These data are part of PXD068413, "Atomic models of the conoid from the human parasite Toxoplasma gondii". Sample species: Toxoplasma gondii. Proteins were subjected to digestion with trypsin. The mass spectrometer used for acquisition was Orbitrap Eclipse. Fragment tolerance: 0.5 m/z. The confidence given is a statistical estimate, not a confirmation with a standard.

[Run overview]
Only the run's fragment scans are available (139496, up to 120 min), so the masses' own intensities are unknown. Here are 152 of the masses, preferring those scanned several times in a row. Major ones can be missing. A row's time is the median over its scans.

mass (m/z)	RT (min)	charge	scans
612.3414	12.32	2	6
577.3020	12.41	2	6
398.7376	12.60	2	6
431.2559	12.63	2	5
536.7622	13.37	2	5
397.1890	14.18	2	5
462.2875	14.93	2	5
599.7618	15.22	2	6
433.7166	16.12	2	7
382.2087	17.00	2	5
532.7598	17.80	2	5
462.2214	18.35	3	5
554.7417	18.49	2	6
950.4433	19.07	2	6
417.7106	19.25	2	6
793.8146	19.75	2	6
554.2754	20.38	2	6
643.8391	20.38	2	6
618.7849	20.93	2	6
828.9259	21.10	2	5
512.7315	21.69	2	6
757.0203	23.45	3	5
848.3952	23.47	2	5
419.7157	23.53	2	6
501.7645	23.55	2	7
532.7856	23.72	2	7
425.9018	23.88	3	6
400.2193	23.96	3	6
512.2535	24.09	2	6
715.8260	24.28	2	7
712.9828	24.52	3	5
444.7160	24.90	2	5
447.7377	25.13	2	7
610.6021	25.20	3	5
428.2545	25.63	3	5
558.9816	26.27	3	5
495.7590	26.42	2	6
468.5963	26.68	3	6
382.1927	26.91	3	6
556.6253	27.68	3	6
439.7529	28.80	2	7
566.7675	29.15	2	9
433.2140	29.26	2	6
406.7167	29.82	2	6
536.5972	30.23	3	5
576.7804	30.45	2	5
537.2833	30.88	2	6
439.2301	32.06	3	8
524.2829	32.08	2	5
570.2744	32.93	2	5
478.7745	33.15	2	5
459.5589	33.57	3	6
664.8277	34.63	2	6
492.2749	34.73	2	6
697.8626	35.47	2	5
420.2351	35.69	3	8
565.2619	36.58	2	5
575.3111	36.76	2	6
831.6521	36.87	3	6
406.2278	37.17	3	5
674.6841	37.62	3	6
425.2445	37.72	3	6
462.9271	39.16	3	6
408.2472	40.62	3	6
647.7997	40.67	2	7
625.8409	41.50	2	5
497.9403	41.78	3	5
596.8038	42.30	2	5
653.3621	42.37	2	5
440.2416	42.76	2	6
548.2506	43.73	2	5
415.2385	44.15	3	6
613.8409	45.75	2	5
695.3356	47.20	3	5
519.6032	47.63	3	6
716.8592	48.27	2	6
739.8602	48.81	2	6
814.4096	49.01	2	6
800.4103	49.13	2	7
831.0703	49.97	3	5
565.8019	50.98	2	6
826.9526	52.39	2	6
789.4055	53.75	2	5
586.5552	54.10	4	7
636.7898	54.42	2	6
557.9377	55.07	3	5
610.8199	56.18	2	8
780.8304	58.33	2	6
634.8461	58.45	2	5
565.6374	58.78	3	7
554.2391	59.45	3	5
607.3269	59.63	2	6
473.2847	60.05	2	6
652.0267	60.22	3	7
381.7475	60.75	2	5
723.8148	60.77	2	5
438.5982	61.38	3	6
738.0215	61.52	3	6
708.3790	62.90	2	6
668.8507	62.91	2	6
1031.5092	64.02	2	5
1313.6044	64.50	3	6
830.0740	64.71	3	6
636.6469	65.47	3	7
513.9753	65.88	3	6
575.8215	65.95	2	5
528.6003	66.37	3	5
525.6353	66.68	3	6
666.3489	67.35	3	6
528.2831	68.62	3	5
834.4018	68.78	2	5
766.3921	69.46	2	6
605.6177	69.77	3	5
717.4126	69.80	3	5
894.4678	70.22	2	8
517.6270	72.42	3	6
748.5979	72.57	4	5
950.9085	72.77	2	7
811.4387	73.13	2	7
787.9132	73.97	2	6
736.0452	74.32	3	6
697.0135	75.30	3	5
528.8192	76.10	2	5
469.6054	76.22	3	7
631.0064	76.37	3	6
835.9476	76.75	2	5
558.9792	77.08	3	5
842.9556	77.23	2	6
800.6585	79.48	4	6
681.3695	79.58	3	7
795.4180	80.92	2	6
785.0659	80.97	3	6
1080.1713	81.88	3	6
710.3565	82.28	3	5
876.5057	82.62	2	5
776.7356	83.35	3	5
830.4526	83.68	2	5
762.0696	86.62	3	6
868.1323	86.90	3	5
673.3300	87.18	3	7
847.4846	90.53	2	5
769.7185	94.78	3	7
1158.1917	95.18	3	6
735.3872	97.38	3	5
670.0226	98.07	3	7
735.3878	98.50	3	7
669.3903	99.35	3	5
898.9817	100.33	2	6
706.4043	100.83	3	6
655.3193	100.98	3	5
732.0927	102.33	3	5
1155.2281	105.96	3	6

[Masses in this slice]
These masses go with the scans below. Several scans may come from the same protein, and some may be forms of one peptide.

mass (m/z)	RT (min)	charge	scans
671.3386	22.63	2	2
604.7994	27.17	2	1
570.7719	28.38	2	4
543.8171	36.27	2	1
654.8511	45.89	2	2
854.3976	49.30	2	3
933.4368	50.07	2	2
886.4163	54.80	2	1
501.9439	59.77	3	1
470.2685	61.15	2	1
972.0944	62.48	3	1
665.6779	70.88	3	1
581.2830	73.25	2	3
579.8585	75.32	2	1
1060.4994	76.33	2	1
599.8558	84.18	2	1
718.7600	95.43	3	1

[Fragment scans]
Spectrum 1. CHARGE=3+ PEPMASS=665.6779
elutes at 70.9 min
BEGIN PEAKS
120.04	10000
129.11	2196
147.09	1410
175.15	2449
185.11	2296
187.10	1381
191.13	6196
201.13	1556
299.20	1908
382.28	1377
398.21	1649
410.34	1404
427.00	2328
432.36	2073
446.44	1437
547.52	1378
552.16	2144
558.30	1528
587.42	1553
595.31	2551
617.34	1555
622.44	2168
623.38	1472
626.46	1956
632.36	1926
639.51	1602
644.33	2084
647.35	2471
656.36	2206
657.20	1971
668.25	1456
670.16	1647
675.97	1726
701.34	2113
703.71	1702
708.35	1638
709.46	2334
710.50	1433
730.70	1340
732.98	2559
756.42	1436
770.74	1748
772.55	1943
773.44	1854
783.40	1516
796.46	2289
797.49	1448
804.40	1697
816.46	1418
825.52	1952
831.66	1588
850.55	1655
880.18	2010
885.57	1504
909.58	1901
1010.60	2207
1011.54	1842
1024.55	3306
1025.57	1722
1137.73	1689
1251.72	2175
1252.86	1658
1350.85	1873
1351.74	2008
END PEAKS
Fragment assignments: no assignments
Suggested sequence: no confident match

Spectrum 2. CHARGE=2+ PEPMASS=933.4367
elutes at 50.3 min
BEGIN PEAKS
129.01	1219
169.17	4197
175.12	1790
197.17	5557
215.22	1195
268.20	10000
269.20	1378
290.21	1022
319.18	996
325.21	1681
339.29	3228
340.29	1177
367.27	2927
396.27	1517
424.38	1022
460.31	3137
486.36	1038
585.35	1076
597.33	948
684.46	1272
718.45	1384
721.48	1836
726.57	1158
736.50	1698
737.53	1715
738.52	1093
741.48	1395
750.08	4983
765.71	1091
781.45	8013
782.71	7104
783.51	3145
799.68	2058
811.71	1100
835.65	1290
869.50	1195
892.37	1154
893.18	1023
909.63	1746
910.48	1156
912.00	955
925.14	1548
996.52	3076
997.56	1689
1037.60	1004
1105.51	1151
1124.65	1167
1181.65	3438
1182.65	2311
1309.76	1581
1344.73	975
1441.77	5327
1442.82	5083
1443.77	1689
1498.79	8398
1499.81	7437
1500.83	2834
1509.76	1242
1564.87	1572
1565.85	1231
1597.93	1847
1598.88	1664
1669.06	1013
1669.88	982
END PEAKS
Fragment assignments: 460.31 y4 | 737.53 y6 | 1037.60 y8 | 1309.76 y11 | 1564.87 y14 | 782.71 y14^2+ | 486.36 b5 | 129.01 y1-H2O | 1565.85 y14 isotope
Suggested sequence: STIPSASGQNWNYPSEK, probability 0.75

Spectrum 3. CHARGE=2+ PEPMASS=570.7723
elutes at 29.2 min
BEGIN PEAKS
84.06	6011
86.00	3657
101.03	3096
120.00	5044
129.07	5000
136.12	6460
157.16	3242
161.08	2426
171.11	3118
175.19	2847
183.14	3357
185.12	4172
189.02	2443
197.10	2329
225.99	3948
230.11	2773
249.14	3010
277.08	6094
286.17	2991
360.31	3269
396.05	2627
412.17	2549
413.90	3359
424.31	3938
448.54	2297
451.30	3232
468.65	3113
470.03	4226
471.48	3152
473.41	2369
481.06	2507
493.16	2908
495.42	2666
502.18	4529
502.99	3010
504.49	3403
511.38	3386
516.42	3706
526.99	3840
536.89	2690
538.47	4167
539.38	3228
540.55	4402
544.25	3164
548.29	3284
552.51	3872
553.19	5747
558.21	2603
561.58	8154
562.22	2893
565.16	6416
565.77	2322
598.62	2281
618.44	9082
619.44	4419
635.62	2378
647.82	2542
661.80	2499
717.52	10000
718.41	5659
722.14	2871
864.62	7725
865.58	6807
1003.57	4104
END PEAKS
Fragment assignments: no assignments
Suggested sequence: unidentified

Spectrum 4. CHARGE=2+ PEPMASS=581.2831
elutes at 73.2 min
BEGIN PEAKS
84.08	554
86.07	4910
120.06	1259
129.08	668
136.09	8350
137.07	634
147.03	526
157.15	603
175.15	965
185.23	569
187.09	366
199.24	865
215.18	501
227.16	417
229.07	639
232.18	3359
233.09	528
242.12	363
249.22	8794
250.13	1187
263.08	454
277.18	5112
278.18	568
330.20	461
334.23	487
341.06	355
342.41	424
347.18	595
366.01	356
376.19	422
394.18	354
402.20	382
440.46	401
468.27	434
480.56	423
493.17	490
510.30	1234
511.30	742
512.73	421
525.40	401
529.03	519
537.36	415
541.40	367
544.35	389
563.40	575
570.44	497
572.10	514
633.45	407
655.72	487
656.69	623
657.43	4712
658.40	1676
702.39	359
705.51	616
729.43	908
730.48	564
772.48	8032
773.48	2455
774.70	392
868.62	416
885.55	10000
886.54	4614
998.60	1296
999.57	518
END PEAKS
Fragment assignments: 175.15 y1 | 232.18 y2 | 347.18 y3 | 510.30 y4 | 657.43 y5 | 772.48 y6 | 885.55 y7 | 998.60 y8 | 277.18 b2 | 157.15 y1-H2O | 215.18 y2-NH3 | 330.20 y3-NH3 | 249.22 a2 | 86.07 Imm-L/I | 120.06 Imm-F | 658.40 y5 isotope | 773.48 y6 isotope | 886.54 y7 isotope | 999.57 y8 isotope
Suggested sequence: YLIDFYDGR, probability 0.99

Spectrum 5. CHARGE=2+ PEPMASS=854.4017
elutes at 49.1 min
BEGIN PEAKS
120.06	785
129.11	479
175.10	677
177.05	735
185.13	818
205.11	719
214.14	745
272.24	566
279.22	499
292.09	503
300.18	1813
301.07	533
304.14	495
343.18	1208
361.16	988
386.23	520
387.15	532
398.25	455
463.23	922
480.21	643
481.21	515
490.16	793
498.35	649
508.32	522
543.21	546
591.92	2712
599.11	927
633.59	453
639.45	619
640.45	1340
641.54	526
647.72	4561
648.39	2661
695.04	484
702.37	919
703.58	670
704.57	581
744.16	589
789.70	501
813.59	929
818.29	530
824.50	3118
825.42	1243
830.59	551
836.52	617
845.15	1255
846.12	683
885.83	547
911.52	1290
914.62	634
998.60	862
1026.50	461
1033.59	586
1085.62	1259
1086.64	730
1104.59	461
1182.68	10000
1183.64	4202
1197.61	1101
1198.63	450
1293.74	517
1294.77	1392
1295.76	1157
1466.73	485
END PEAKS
Fragment assignments: 175.10 y1 | 272.24 y2 | 640.45 y6 | 824.50 y8 | 911.52 y9 | 998.60 y10 | 1085.62 y11 | 1182.68 y12 | 591.92 y12^2+ | 205.11 b2 | 292.09 b3 | 361.16 b4-H2O | 508.32 b5-H2O | 498.35 a5 | 120.06 Imm-F | 641.54 y6 isotope | 825.42 y8 isotope | 1086.64 y11 isotope | 1183.64 y12 isotope
Suggested sequence: GFSSFPSSSPSPPSSPR, probability 0.99

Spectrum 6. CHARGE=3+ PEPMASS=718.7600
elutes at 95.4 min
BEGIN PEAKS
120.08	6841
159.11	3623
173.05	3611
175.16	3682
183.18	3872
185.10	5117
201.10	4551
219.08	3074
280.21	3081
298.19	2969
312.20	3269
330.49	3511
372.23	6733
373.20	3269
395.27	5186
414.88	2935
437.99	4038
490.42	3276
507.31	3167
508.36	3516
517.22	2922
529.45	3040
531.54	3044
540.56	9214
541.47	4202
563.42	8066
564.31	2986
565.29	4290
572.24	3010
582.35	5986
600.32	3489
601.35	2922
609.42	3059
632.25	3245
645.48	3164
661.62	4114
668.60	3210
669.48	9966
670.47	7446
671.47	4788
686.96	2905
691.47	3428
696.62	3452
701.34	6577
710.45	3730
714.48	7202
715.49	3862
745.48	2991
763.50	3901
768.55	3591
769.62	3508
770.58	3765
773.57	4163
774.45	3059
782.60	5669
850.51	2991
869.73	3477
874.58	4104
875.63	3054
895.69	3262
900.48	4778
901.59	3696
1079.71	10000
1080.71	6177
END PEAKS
Fragment assignments: 372.23 y3 | 582.35 y5 | 669.48 y6 | 782.60 y7 | 895.69 y8 | 1079.71 y10 | 540.56 y10^2+ | 201.10 b2 | 298.19 b3 | 395.27 b4 | 763.50 b8 | 745.48 b8-H2O | 1080.71 y10 isotope
Suggested sequence: ISPPASPLPLTPSLLSPLPQK picked at isotope +1, probability 0.99

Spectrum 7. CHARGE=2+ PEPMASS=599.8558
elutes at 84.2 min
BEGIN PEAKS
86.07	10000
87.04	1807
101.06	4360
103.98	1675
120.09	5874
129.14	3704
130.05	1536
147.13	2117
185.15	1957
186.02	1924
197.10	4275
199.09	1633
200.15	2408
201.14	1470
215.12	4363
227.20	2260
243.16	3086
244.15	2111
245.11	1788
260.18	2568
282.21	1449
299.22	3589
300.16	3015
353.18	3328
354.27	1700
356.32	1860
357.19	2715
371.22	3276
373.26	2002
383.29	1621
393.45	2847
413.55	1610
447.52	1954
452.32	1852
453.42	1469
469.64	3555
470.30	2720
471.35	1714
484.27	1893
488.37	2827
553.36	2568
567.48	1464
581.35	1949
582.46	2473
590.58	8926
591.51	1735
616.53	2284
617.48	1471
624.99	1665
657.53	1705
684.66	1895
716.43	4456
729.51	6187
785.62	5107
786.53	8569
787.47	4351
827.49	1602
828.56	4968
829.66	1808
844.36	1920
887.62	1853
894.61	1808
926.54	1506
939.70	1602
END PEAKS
Fragment assignments: 147.13 y1 | 260.18 y2 | 373.26 y3 | 488.37 y4 | 616.53 y5 | 729.51 y6 | 828.56 y7 | 243.16 b2 | 371.22 b3 | 470.30 b4 | 129.14 y1-H2O | 353.18 b3-H2O | 452.32 b4-H2O | 215.12 a2 | 356.32 y3-NH3 or y6-H2O^2+ | 590.58 prec-H2O^2+ | 86.07 Imm-L/I | 829.66 y7 isotope
Suggested sequence: EIQVLQDLLK, probability 0.99

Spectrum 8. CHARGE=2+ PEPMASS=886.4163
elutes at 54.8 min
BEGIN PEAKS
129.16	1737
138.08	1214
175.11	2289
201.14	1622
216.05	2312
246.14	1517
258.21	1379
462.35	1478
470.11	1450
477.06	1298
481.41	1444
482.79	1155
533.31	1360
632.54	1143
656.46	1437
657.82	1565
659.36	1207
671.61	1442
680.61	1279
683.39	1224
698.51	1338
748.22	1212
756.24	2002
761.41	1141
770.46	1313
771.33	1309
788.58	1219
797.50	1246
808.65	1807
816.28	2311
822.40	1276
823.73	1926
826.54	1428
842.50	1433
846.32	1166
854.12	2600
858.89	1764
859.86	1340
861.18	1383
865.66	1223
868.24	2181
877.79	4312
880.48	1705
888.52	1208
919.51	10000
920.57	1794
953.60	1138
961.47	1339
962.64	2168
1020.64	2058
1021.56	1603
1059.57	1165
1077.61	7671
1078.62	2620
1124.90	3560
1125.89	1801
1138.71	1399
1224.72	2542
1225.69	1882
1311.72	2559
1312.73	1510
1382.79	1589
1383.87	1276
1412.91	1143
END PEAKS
Fragment assignments: 175.11 y1 | 246.14 y2 | 462.35 y4 | 533.31 y5 | 822.40 y8 | 919.51 y9 | 1020.64 y10 | 1077.61 y11 | 1224.72 y12 | 1311.72 y13 | 656.46 y13^2+ | 216.05 b2 | 1059.57 y11-H2O | 877.79 prec-H2O^2+ | 920.57 y9 isotope | 1078.62 y11 isotope | 1225.69 y12 isotope | 1312.73 y13 isotope
Suggested sequence: SQGSTSFGTPAAFASEAR, probability 0.99

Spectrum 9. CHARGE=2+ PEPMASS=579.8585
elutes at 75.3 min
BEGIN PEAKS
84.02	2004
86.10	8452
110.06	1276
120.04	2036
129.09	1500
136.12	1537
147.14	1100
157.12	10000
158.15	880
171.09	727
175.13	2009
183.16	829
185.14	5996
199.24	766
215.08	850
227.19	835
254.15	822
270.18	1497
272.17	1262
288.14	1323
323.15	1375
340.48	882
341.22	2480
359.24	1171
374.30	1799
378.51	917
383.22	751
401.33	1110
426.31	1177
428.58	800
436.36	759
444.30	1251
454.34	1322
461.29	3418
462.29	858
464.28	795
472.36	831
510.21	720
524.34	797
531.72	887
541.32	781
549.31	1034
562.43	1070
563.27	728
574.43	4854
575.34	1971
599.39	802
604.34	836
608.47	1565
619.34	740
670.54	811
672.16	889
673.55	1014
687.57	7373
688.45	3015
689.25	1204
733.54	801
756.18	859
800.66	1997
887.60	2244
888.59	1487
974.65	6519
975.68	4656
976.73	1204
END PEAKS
Fragment assignments: 147.14 y1 | 374.30 y3 | 461.29 y4 | 574.43 y5 | 687.57 y6 | 800.66 y7 | 887.60 y8 | 974.65 y9 | 185.14 b2 | 272.17 b3 | 359.24 b4 | 472.36 b5 | 129.09 y1-H2O | 254.15 b3-H2O | 341.22 b4-H2O | 454.34 b5-H2O | 157.12 a2 | 670.54 a7 or y6-NH3 | 86.10 Imm-L/I | 462.29 y4 isotope | 575.34 y5 isotope | 688.45 y6 isotope | 888.59 y8 isotope | 975.68 y9 isotope
Suggested sequence: ALSSILLSNLK, probability 0.99

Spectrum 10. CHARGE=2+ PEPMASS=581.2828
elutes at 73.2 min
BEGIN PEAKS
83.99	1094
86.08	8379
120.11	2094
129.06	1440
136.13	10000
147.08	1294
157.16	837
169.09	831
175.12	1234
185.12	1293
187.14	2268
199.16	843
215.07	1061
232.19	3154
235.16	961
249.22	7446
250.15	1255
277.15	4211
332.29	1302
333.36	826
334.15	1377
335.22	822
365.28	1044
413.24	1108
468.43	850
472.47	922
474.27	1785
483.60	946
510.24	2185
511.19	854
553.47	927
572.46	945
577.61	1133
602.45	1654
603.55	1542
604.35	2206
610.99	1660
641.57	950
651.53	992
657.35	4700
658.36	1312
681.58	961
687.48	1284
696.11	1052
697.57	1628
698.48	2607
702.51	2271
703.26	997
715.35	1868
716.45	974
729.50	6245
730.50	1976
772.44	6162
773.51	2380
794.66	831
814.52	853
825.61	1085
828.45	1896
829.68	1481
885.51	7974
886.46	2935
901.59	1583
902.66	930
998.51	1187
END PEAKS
The same precursor as scan 4 and at about the same time. Recurring here: scan 4's b2, y1, y2, y4, y5, y6, y7 and y8.
Fragment assignments: 175.12 y1 | 232.19 y2 | 510.24 y4 | 657.35 y5 | 772.44 y6 | 885.51 y7 | 998.51 y8 | 277.15 b2 | 157.16 y1-H2O | 249.22 a2 | 572.46 prec-H2O^2+ | 86.08 Imm-L/I | 120.11 Imm-F | 511.19 y4 isotope | 658.36 y5 isotope | 773.51 y6 isotope | 886.46 y7 isotope
Suggested sequence: YLIDFYDGR, probability 0.99

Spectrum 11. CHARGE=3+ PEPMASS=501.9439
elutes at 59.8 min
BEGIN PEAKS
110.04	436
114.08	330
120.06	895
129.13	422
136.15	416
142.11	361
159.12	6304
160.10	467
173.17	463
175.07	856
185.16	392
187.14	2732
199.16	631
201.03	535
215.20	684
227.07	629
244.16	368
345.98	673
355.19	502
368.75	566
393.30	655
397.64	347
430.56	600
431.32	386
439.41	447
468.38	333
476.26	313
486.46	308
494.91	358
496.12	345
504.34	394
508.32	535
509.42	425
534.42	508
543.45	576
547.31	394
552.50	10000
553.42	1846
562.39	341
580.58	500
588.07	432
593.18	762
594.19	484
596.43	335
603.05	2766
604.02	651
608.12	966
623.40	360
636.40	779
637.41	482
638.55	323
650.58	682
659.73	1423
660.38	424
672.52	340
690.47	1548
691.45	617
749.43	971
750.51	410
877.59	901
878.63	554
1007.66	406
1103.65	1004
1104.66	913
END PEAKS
Fragment assignments: 175.07 y1 | 393.30 y3 | 508.32 y4 | 636.40 y5 | 749.43 y6 | 877.59 y7 | 439.41 y7^2+ | 1103.65 y9 | 552.50 y9^2+ | 603.05 y10^2+ | 659.73 y11^2+ | 187.14 b2 | 159.12 a2 | 120.06 Imm-F | 750.51 y6 isotope | 878.63 y7 isotope
Suggested sequence: SVLTPEQLKDFAR, probability 0.99

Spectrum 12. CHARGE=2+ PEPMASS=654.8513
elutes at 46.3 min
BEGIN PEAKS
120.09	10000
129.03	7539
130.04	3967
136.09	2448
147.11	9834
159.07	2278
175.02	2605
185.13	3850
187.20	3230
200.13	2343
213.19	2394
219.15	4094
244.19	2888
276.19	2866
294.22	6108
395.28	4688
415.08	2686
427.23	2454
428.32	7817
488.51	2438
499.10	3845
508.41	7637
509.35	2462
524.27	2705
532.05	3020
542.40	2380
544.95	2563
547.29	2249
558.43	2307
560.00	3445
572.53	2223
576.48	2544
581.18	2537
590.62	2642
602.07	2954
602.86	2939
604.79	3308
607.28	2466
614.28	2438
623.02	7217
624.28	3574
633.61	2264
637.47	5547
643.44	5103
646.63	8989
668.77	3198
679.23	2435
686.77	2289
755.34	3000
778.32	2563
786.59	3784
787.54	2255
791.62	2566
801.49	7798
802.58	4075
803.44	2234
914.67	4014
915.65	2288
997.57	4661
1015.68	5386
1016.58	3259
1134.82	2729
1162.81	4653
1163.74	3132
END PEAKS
Fragment assignments: 147.11 y1 | 294.22 y2 | 395.28 y3 | 508.41 y4 | 532.05 y9^2+ | 801.49 b7 | 914.67 b8 | 1015.68 b9 | 1162.81 b10 | 997.57 b9-H2O | 219.15 a2 | 276.19 a3 or y2-H2O | 509.35 y4 isotope | 802.58 b7 isotope | 915.65 b8 isotope | 1016.58 b9 isotope | 1163.74 b10 isotope
Suggested sequence: FVGRPEDLTFK, probability 0.99

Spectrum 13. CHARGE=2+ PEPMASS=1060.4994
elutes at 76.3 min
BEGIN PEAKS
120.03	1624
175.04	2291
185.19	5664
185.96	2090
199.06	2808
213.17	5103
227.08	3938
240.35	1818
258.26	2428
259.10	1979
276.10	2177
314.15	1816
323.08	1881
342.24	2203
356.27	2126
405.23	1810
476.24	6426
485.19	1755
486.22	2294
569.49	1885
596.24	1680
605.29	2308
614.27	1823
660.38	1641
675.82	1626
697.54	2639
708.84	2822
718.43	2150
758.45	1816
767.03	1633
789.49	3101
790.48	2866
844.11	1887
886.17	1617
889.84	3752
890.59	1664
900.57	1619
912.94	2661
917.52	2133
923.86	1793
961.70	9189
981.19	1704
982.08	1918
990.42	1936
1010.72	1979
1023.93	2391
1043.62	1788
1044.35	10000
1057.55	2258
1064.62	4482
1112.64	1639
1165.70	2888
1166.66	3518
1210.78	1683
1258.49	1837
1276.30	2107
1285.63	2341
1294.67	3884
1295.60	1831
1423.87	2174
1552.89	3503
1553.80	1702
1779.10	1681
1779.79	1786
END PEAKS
Fragment assignments: 276.10 y2 | 405.23 y3 | 476.24 y4 | 605.29 y5 | 718.43 y6 | 789.49 y7 | 917.52 y8 | 1064.62 y9 | 1165.70 y10 | 1294.67 y11 | 1423.87 y12 | 1552.89 y13 | 1779.10 y15 | 889.84 y15^2+ | 213.17 b2 | 342.24 b3 | 697.54 b6 | 258.26 y2-H2O | 900.57 y8-NH3 | 185.19 a2 | 314.15 a3 | 120.03 Imm-F | 1295.60 y11 isotope | 1553.80 y13 isotope
Suggested sequence: VLEPEEEETFQALEAEEK, probability 0.99

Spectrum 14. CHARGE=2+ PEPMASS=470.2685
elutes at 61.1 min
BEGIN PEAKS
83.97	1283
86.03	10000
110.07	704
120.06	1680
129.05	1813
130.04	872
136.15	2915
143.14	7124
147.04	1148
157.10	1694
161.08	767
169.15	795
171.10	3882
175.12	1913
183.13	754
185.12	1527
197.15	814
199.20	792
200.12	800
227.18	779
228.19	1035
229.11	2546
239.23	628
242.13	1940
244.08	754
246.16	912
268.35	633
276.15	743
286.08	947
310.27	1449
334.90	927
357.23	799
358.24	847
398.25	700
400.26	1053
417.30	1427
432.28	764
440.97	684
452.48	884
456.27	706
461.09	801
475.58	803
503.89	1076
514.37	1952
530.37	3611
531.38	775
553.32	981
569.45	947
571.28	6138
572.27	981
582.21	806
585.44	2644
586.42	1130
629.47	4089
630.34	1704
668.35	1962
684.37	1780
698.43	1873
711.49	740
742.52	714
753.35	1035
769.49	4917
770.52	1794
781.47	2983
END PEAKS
Fragment assignments: 147.04 y1 | 310.27 y2 | 514.37 y4 | 585.44 y5 | 698.43 y6 | 769.49 y7 | 171.10 b2 | 242.13 b3 | 143.14 a2 | 398.25 a5 | 86.03 Imm-L/I | 120.06 Imm-F | 136.15 Imm-Y | 586.42 y5 isotope | 770.52 y7 isotope
Suggested sequence: GLALAGFYK, probability 0.99

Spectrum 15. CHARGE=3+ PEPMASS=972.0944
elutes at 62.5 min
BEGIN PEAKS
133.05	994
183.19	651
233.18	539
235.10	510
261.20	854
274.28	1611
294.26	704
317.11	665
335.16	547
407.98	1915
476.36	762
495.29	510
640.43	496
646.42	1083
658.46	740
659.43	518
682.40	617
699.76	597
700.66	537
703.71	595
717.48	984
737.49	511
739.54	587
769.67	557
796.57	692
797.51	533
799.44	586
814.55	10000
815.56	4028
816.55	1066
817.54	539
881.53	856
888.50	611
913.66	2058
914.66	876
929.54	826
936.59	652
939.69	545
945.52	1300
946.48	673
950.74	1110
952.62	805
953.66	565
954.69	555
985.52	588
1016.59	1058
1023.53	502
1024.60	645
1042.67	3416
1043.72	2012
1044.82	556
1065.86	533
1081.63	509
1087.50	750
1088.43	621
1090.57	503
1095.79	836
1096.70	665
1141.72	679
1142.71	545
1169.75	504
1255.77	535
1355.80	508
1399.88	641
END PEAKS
Fragment assignments: 274.28 y2 | 476.36 y4 | 646.42 y6 | 717.48 y7 | 814.55 y8 | 407.98 y8^2+ | 913.66 y9 | 1042.67 y10 | 1141.72 y11 | 1255.77 y12 | 1399.88 y14 | 335.16 b3 | 799.44 b7 | 985.52 b9 | 796.57 y8-H2O | 317.11 b3-H2O | 815.56 y8 isotope | 914.66 y9 isotope | 1043.72 y10 isotope | 1142.71 y11 isotope
Suggested sequence: SSC[+57.0215]PYGM[+15.9949]GEGGEGTQGSNVEVPAGLSDVR picked at isotope +1, probability 0.90

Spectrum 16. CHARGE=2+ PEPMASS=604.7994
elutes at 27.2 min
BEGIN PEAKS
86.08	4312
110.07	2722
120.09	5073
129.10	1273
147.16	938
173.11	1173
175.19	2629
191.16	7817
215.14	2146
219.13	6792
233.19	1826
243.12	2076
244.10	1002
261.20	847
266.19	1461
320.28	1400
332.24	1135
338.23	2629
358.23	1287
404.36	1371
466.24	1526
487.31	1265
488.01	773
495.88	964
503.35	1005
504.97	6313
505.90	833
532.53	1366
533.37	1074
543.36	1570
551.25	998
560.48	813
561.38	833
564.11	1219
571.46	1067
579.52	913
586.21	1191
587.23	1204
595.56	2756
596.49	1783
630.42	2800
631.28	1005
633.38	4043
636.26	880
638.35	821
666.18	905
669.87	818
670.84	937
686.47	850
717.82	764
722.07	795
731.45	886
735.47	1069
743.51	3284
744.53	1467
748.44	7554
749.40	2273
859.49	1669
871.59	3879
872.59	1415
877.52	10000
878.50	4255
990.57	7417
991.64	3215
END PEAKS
Fragment assignments: 175.19 y1 | 404.36 y3 | 633.38 y5 | 748.44 y6 | 877.52 y7 | 990.57 y8 | 495.88 y8^2+ | 219.13 b2 | 332.24 b3 | 731.45 y6-NH3 | 859.49 y7-H2O | 191.16 a2 | 86.08 Imm-L/I | 120.09 Imm-F | 749.40 y6 isotope | 878.50 y7 isotope | 991.64 y8 isotope
Suggested sequence: AFLEDTQTQR, probability 0.99

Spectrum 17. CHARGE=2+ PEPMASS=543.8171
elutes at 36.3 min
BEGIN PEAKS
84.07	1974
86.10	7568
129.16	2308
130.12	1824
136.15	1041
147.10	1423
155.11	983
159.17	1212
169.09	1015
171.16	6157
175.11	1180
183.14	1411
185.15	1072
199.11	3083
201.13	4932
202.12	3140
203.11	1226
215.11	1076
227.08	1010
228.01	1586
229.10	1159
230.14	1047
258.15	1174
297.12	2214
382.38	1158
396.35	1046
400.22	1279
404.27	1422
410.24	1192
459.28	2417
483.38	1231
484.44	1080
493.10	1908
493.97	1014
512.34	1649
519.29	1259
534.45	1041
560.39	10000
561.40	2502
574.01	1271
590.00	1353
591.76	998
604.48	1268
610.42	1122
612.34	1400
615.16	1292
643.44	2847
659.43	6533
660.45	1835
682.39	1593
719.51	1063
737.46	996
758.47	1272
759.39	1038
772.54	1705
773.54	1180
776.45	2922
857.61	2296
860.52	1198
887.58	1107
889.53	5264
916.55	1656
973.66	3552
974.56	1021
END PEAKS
Fragment assignments: 175.11 y1 | 404.27 y3 | 560.39 y5 | 659.43 y6 | 772.54 y7 | 916.55 y9 | 973.66 y10 | 171.16 b2 | 297.12 b4-H2O | 410.24 b5-H2O | 561.40 y5 isotope | 660.45 y6 isotope | 974.56 y10 isotope
Suggested sequence: LGGSLVGVTQR, probability 0.99

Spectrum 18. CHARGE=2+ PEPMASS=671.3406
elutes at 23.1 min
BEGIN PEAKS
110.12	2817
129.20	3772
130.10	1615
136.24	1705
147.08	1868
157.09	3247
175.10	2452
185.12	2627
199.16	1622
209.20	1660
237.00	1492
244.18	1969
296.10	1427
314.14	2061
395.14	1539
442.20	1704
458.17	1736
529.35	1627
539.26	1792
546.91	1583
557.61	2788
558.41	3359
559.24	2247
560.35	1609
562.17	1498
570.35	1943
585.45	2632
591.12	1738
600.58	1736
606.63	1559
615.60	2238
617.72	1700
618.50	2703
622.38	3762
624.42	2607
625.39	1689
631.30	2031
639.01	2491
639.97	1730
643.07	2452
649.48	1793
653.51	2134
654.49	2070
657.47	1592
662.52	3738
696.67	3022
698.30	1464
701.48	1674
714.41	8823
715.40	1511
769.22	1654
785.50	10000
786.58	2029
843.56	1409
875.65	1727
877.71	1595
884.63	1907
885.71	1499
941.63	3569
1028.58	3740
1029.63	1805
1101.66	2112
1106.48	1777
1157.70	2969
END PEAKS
Fragment assignments: 175.10 y1 | 558.41 y6 | 657.47 y7 | 714.41 y8 | 785.50 y9 | 884.63 y10 | 941.63 y11 | 1028.58 y12 | 1157.70 y13 | 185.12 b2 | 314.14 b3 | 458.17 b5 | 296.10 b3-H2O | 539.26 b6-H2O | 157.09 a2 | 529.35 a6 | 662.52 prec-H2O^2+ | 715.40 y8 isotope | 786.58 y9 isotope | 1029.63 y12 isotope
Suggested sequence: SPESGVAGVGASPAR, probability 0.99

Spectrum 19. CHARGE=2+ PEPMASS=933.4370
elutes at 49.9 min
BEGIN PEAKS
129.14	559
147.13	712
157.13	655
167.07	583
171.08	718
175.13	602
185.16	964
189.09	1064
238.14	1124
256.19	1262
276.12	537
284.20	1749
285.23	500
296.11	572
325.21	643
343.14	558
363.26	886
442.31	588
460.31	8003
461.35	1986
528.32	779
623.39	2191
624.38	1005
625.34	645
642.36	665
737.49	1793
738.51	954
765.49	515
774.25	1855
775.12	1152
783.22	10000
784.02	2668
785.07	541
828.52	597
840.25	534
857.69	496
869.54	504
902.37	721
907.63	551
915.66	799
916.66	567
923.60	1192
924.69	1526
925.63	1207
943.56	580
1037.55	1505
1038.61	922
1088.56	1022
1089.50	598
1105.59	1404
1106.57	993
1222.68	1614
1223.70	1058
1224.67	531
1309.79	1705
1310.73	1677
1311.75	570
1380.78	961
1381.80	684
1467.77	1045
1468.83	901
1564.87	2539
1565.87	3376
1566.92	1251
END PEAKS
Fragment assignments: 147.13 y1 | 363.26 y3 | 460.31 y4 | 623.39 y5 | 737.49 y6 | 923.60 y7 | 1037.55 y8 | 1222.68 y10 | 1309.79 y11 | 1380.78 y12 | 1467.77 y13 | 1564.87 y14 | 783.22 y14^2+ | 189.09 b2 | 943.56 b10 | 129.14 y1-H2O | 442.31 y4-H2O | 171.08 b2-H2O | 284.20 b3-H2O | 915.66 a10 | 924.69 prec-H2O^2+ | 461.35 y4 isotope | 624.38 y5 isotope | 738.51 y6 isotope | 1038.61 y8 isotope | 1223.70 y10 isotope | 1310.73 y11 isotope | 1381.80 y12 isotope | 1468.83 y13 isotope
Suggested sequence: STIPSASGQNWNYPSEK, probability 0.99

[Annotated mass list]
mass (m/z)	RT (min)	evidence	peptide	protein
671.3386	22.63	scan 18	SPESGVAGVGASPAR	SAC3/GANP/THP3 conserved domain-containing protein (A0A125YXH3)
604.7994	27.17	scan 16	AFLEDTQTQR	Transmembrane protein (S8G0F1)
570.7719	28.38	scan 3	unlabelled	-
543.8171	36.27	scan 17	LGGSLVGVTQR	Transmembrane protein (S8G0F1)
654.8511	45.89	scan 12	FVGRPEDLTFK	Holocytochrome c-type synthase (A0A125YX38)
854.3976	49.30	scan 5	GFSSFPSSSPSPPSSPR	Transmembrane protein (S8G0F1)
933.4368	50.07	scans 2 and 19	STIPSASGQNWNYPSEK	Holocytochrome c-type synthase (A0A125YX38)
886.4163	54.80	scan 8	SQGSTSFGTPAAFASEAR	SAC3/GANP/THP3 conserved domain-containing protein (A0A125YXH3)
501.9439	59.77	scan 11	SVLTPEQLKDFAR	Transmembrane protein (S8G0F1)
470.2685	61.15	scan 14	GLALAGFYK	Transmembrane protein (S8G0F1)
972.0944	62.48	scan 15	SSC[+57.0215]PYGM[+15.9949]GEGGEGTQGSNVEVPAGLSDVR picked at isotope +1	Holocytochrome c-type synthase (A0A125YX38)
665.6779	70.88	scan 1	unlabelled	-
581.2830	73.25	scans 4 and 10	YLIDFYDGR	Holocytochrome c-type synthase (A0A125YX38)
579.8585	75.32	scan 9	ALSSILLSNLK	Transmembrane protein (S8G0F1)
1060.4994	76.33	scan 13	VLEPEEEETFQALEAEEK	Transmembrane protein (S8G0F1)
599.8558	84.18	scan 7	EIQVLQDLLK	Transmembrane protein (S8G0F1)
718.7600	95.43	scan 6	ISPPASPLPLTPSLLSPLPQK picked at isotope +1	SAC3/GANP/THP3 conserved domain-containing protein (A0A125YXH3)

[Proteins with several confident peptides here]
- Scans 4, 10, 12, 15 and 19: 4 peptides of Holocytochrome c-type synthase (TGME49_314042, A0A125YX38). These scans cover residues 23-51, 54-70, 125-135 and 164-172 of its 215 residues. Scan 2 may belong here too.
- Scans 5, 7, 9, 11, 13, 14, 16 and 17: 8 peptides of Transmembrane protein (TGME49_248300, S8G0F1). These scans cover residues 292-302, 378-387, 411-420, 444-452, 511-527, 575-592, 824-836 and 848-858 of its 893 residues.
- Scans 6, 8 and 18: 3 peptides of SAC3/GANP/THP3 conserved domain-containing protein (TGME49_211700, A0A125YXH3). These scans cover residues 927-947, 965-979 and 1615-1632 of its 2520 residues.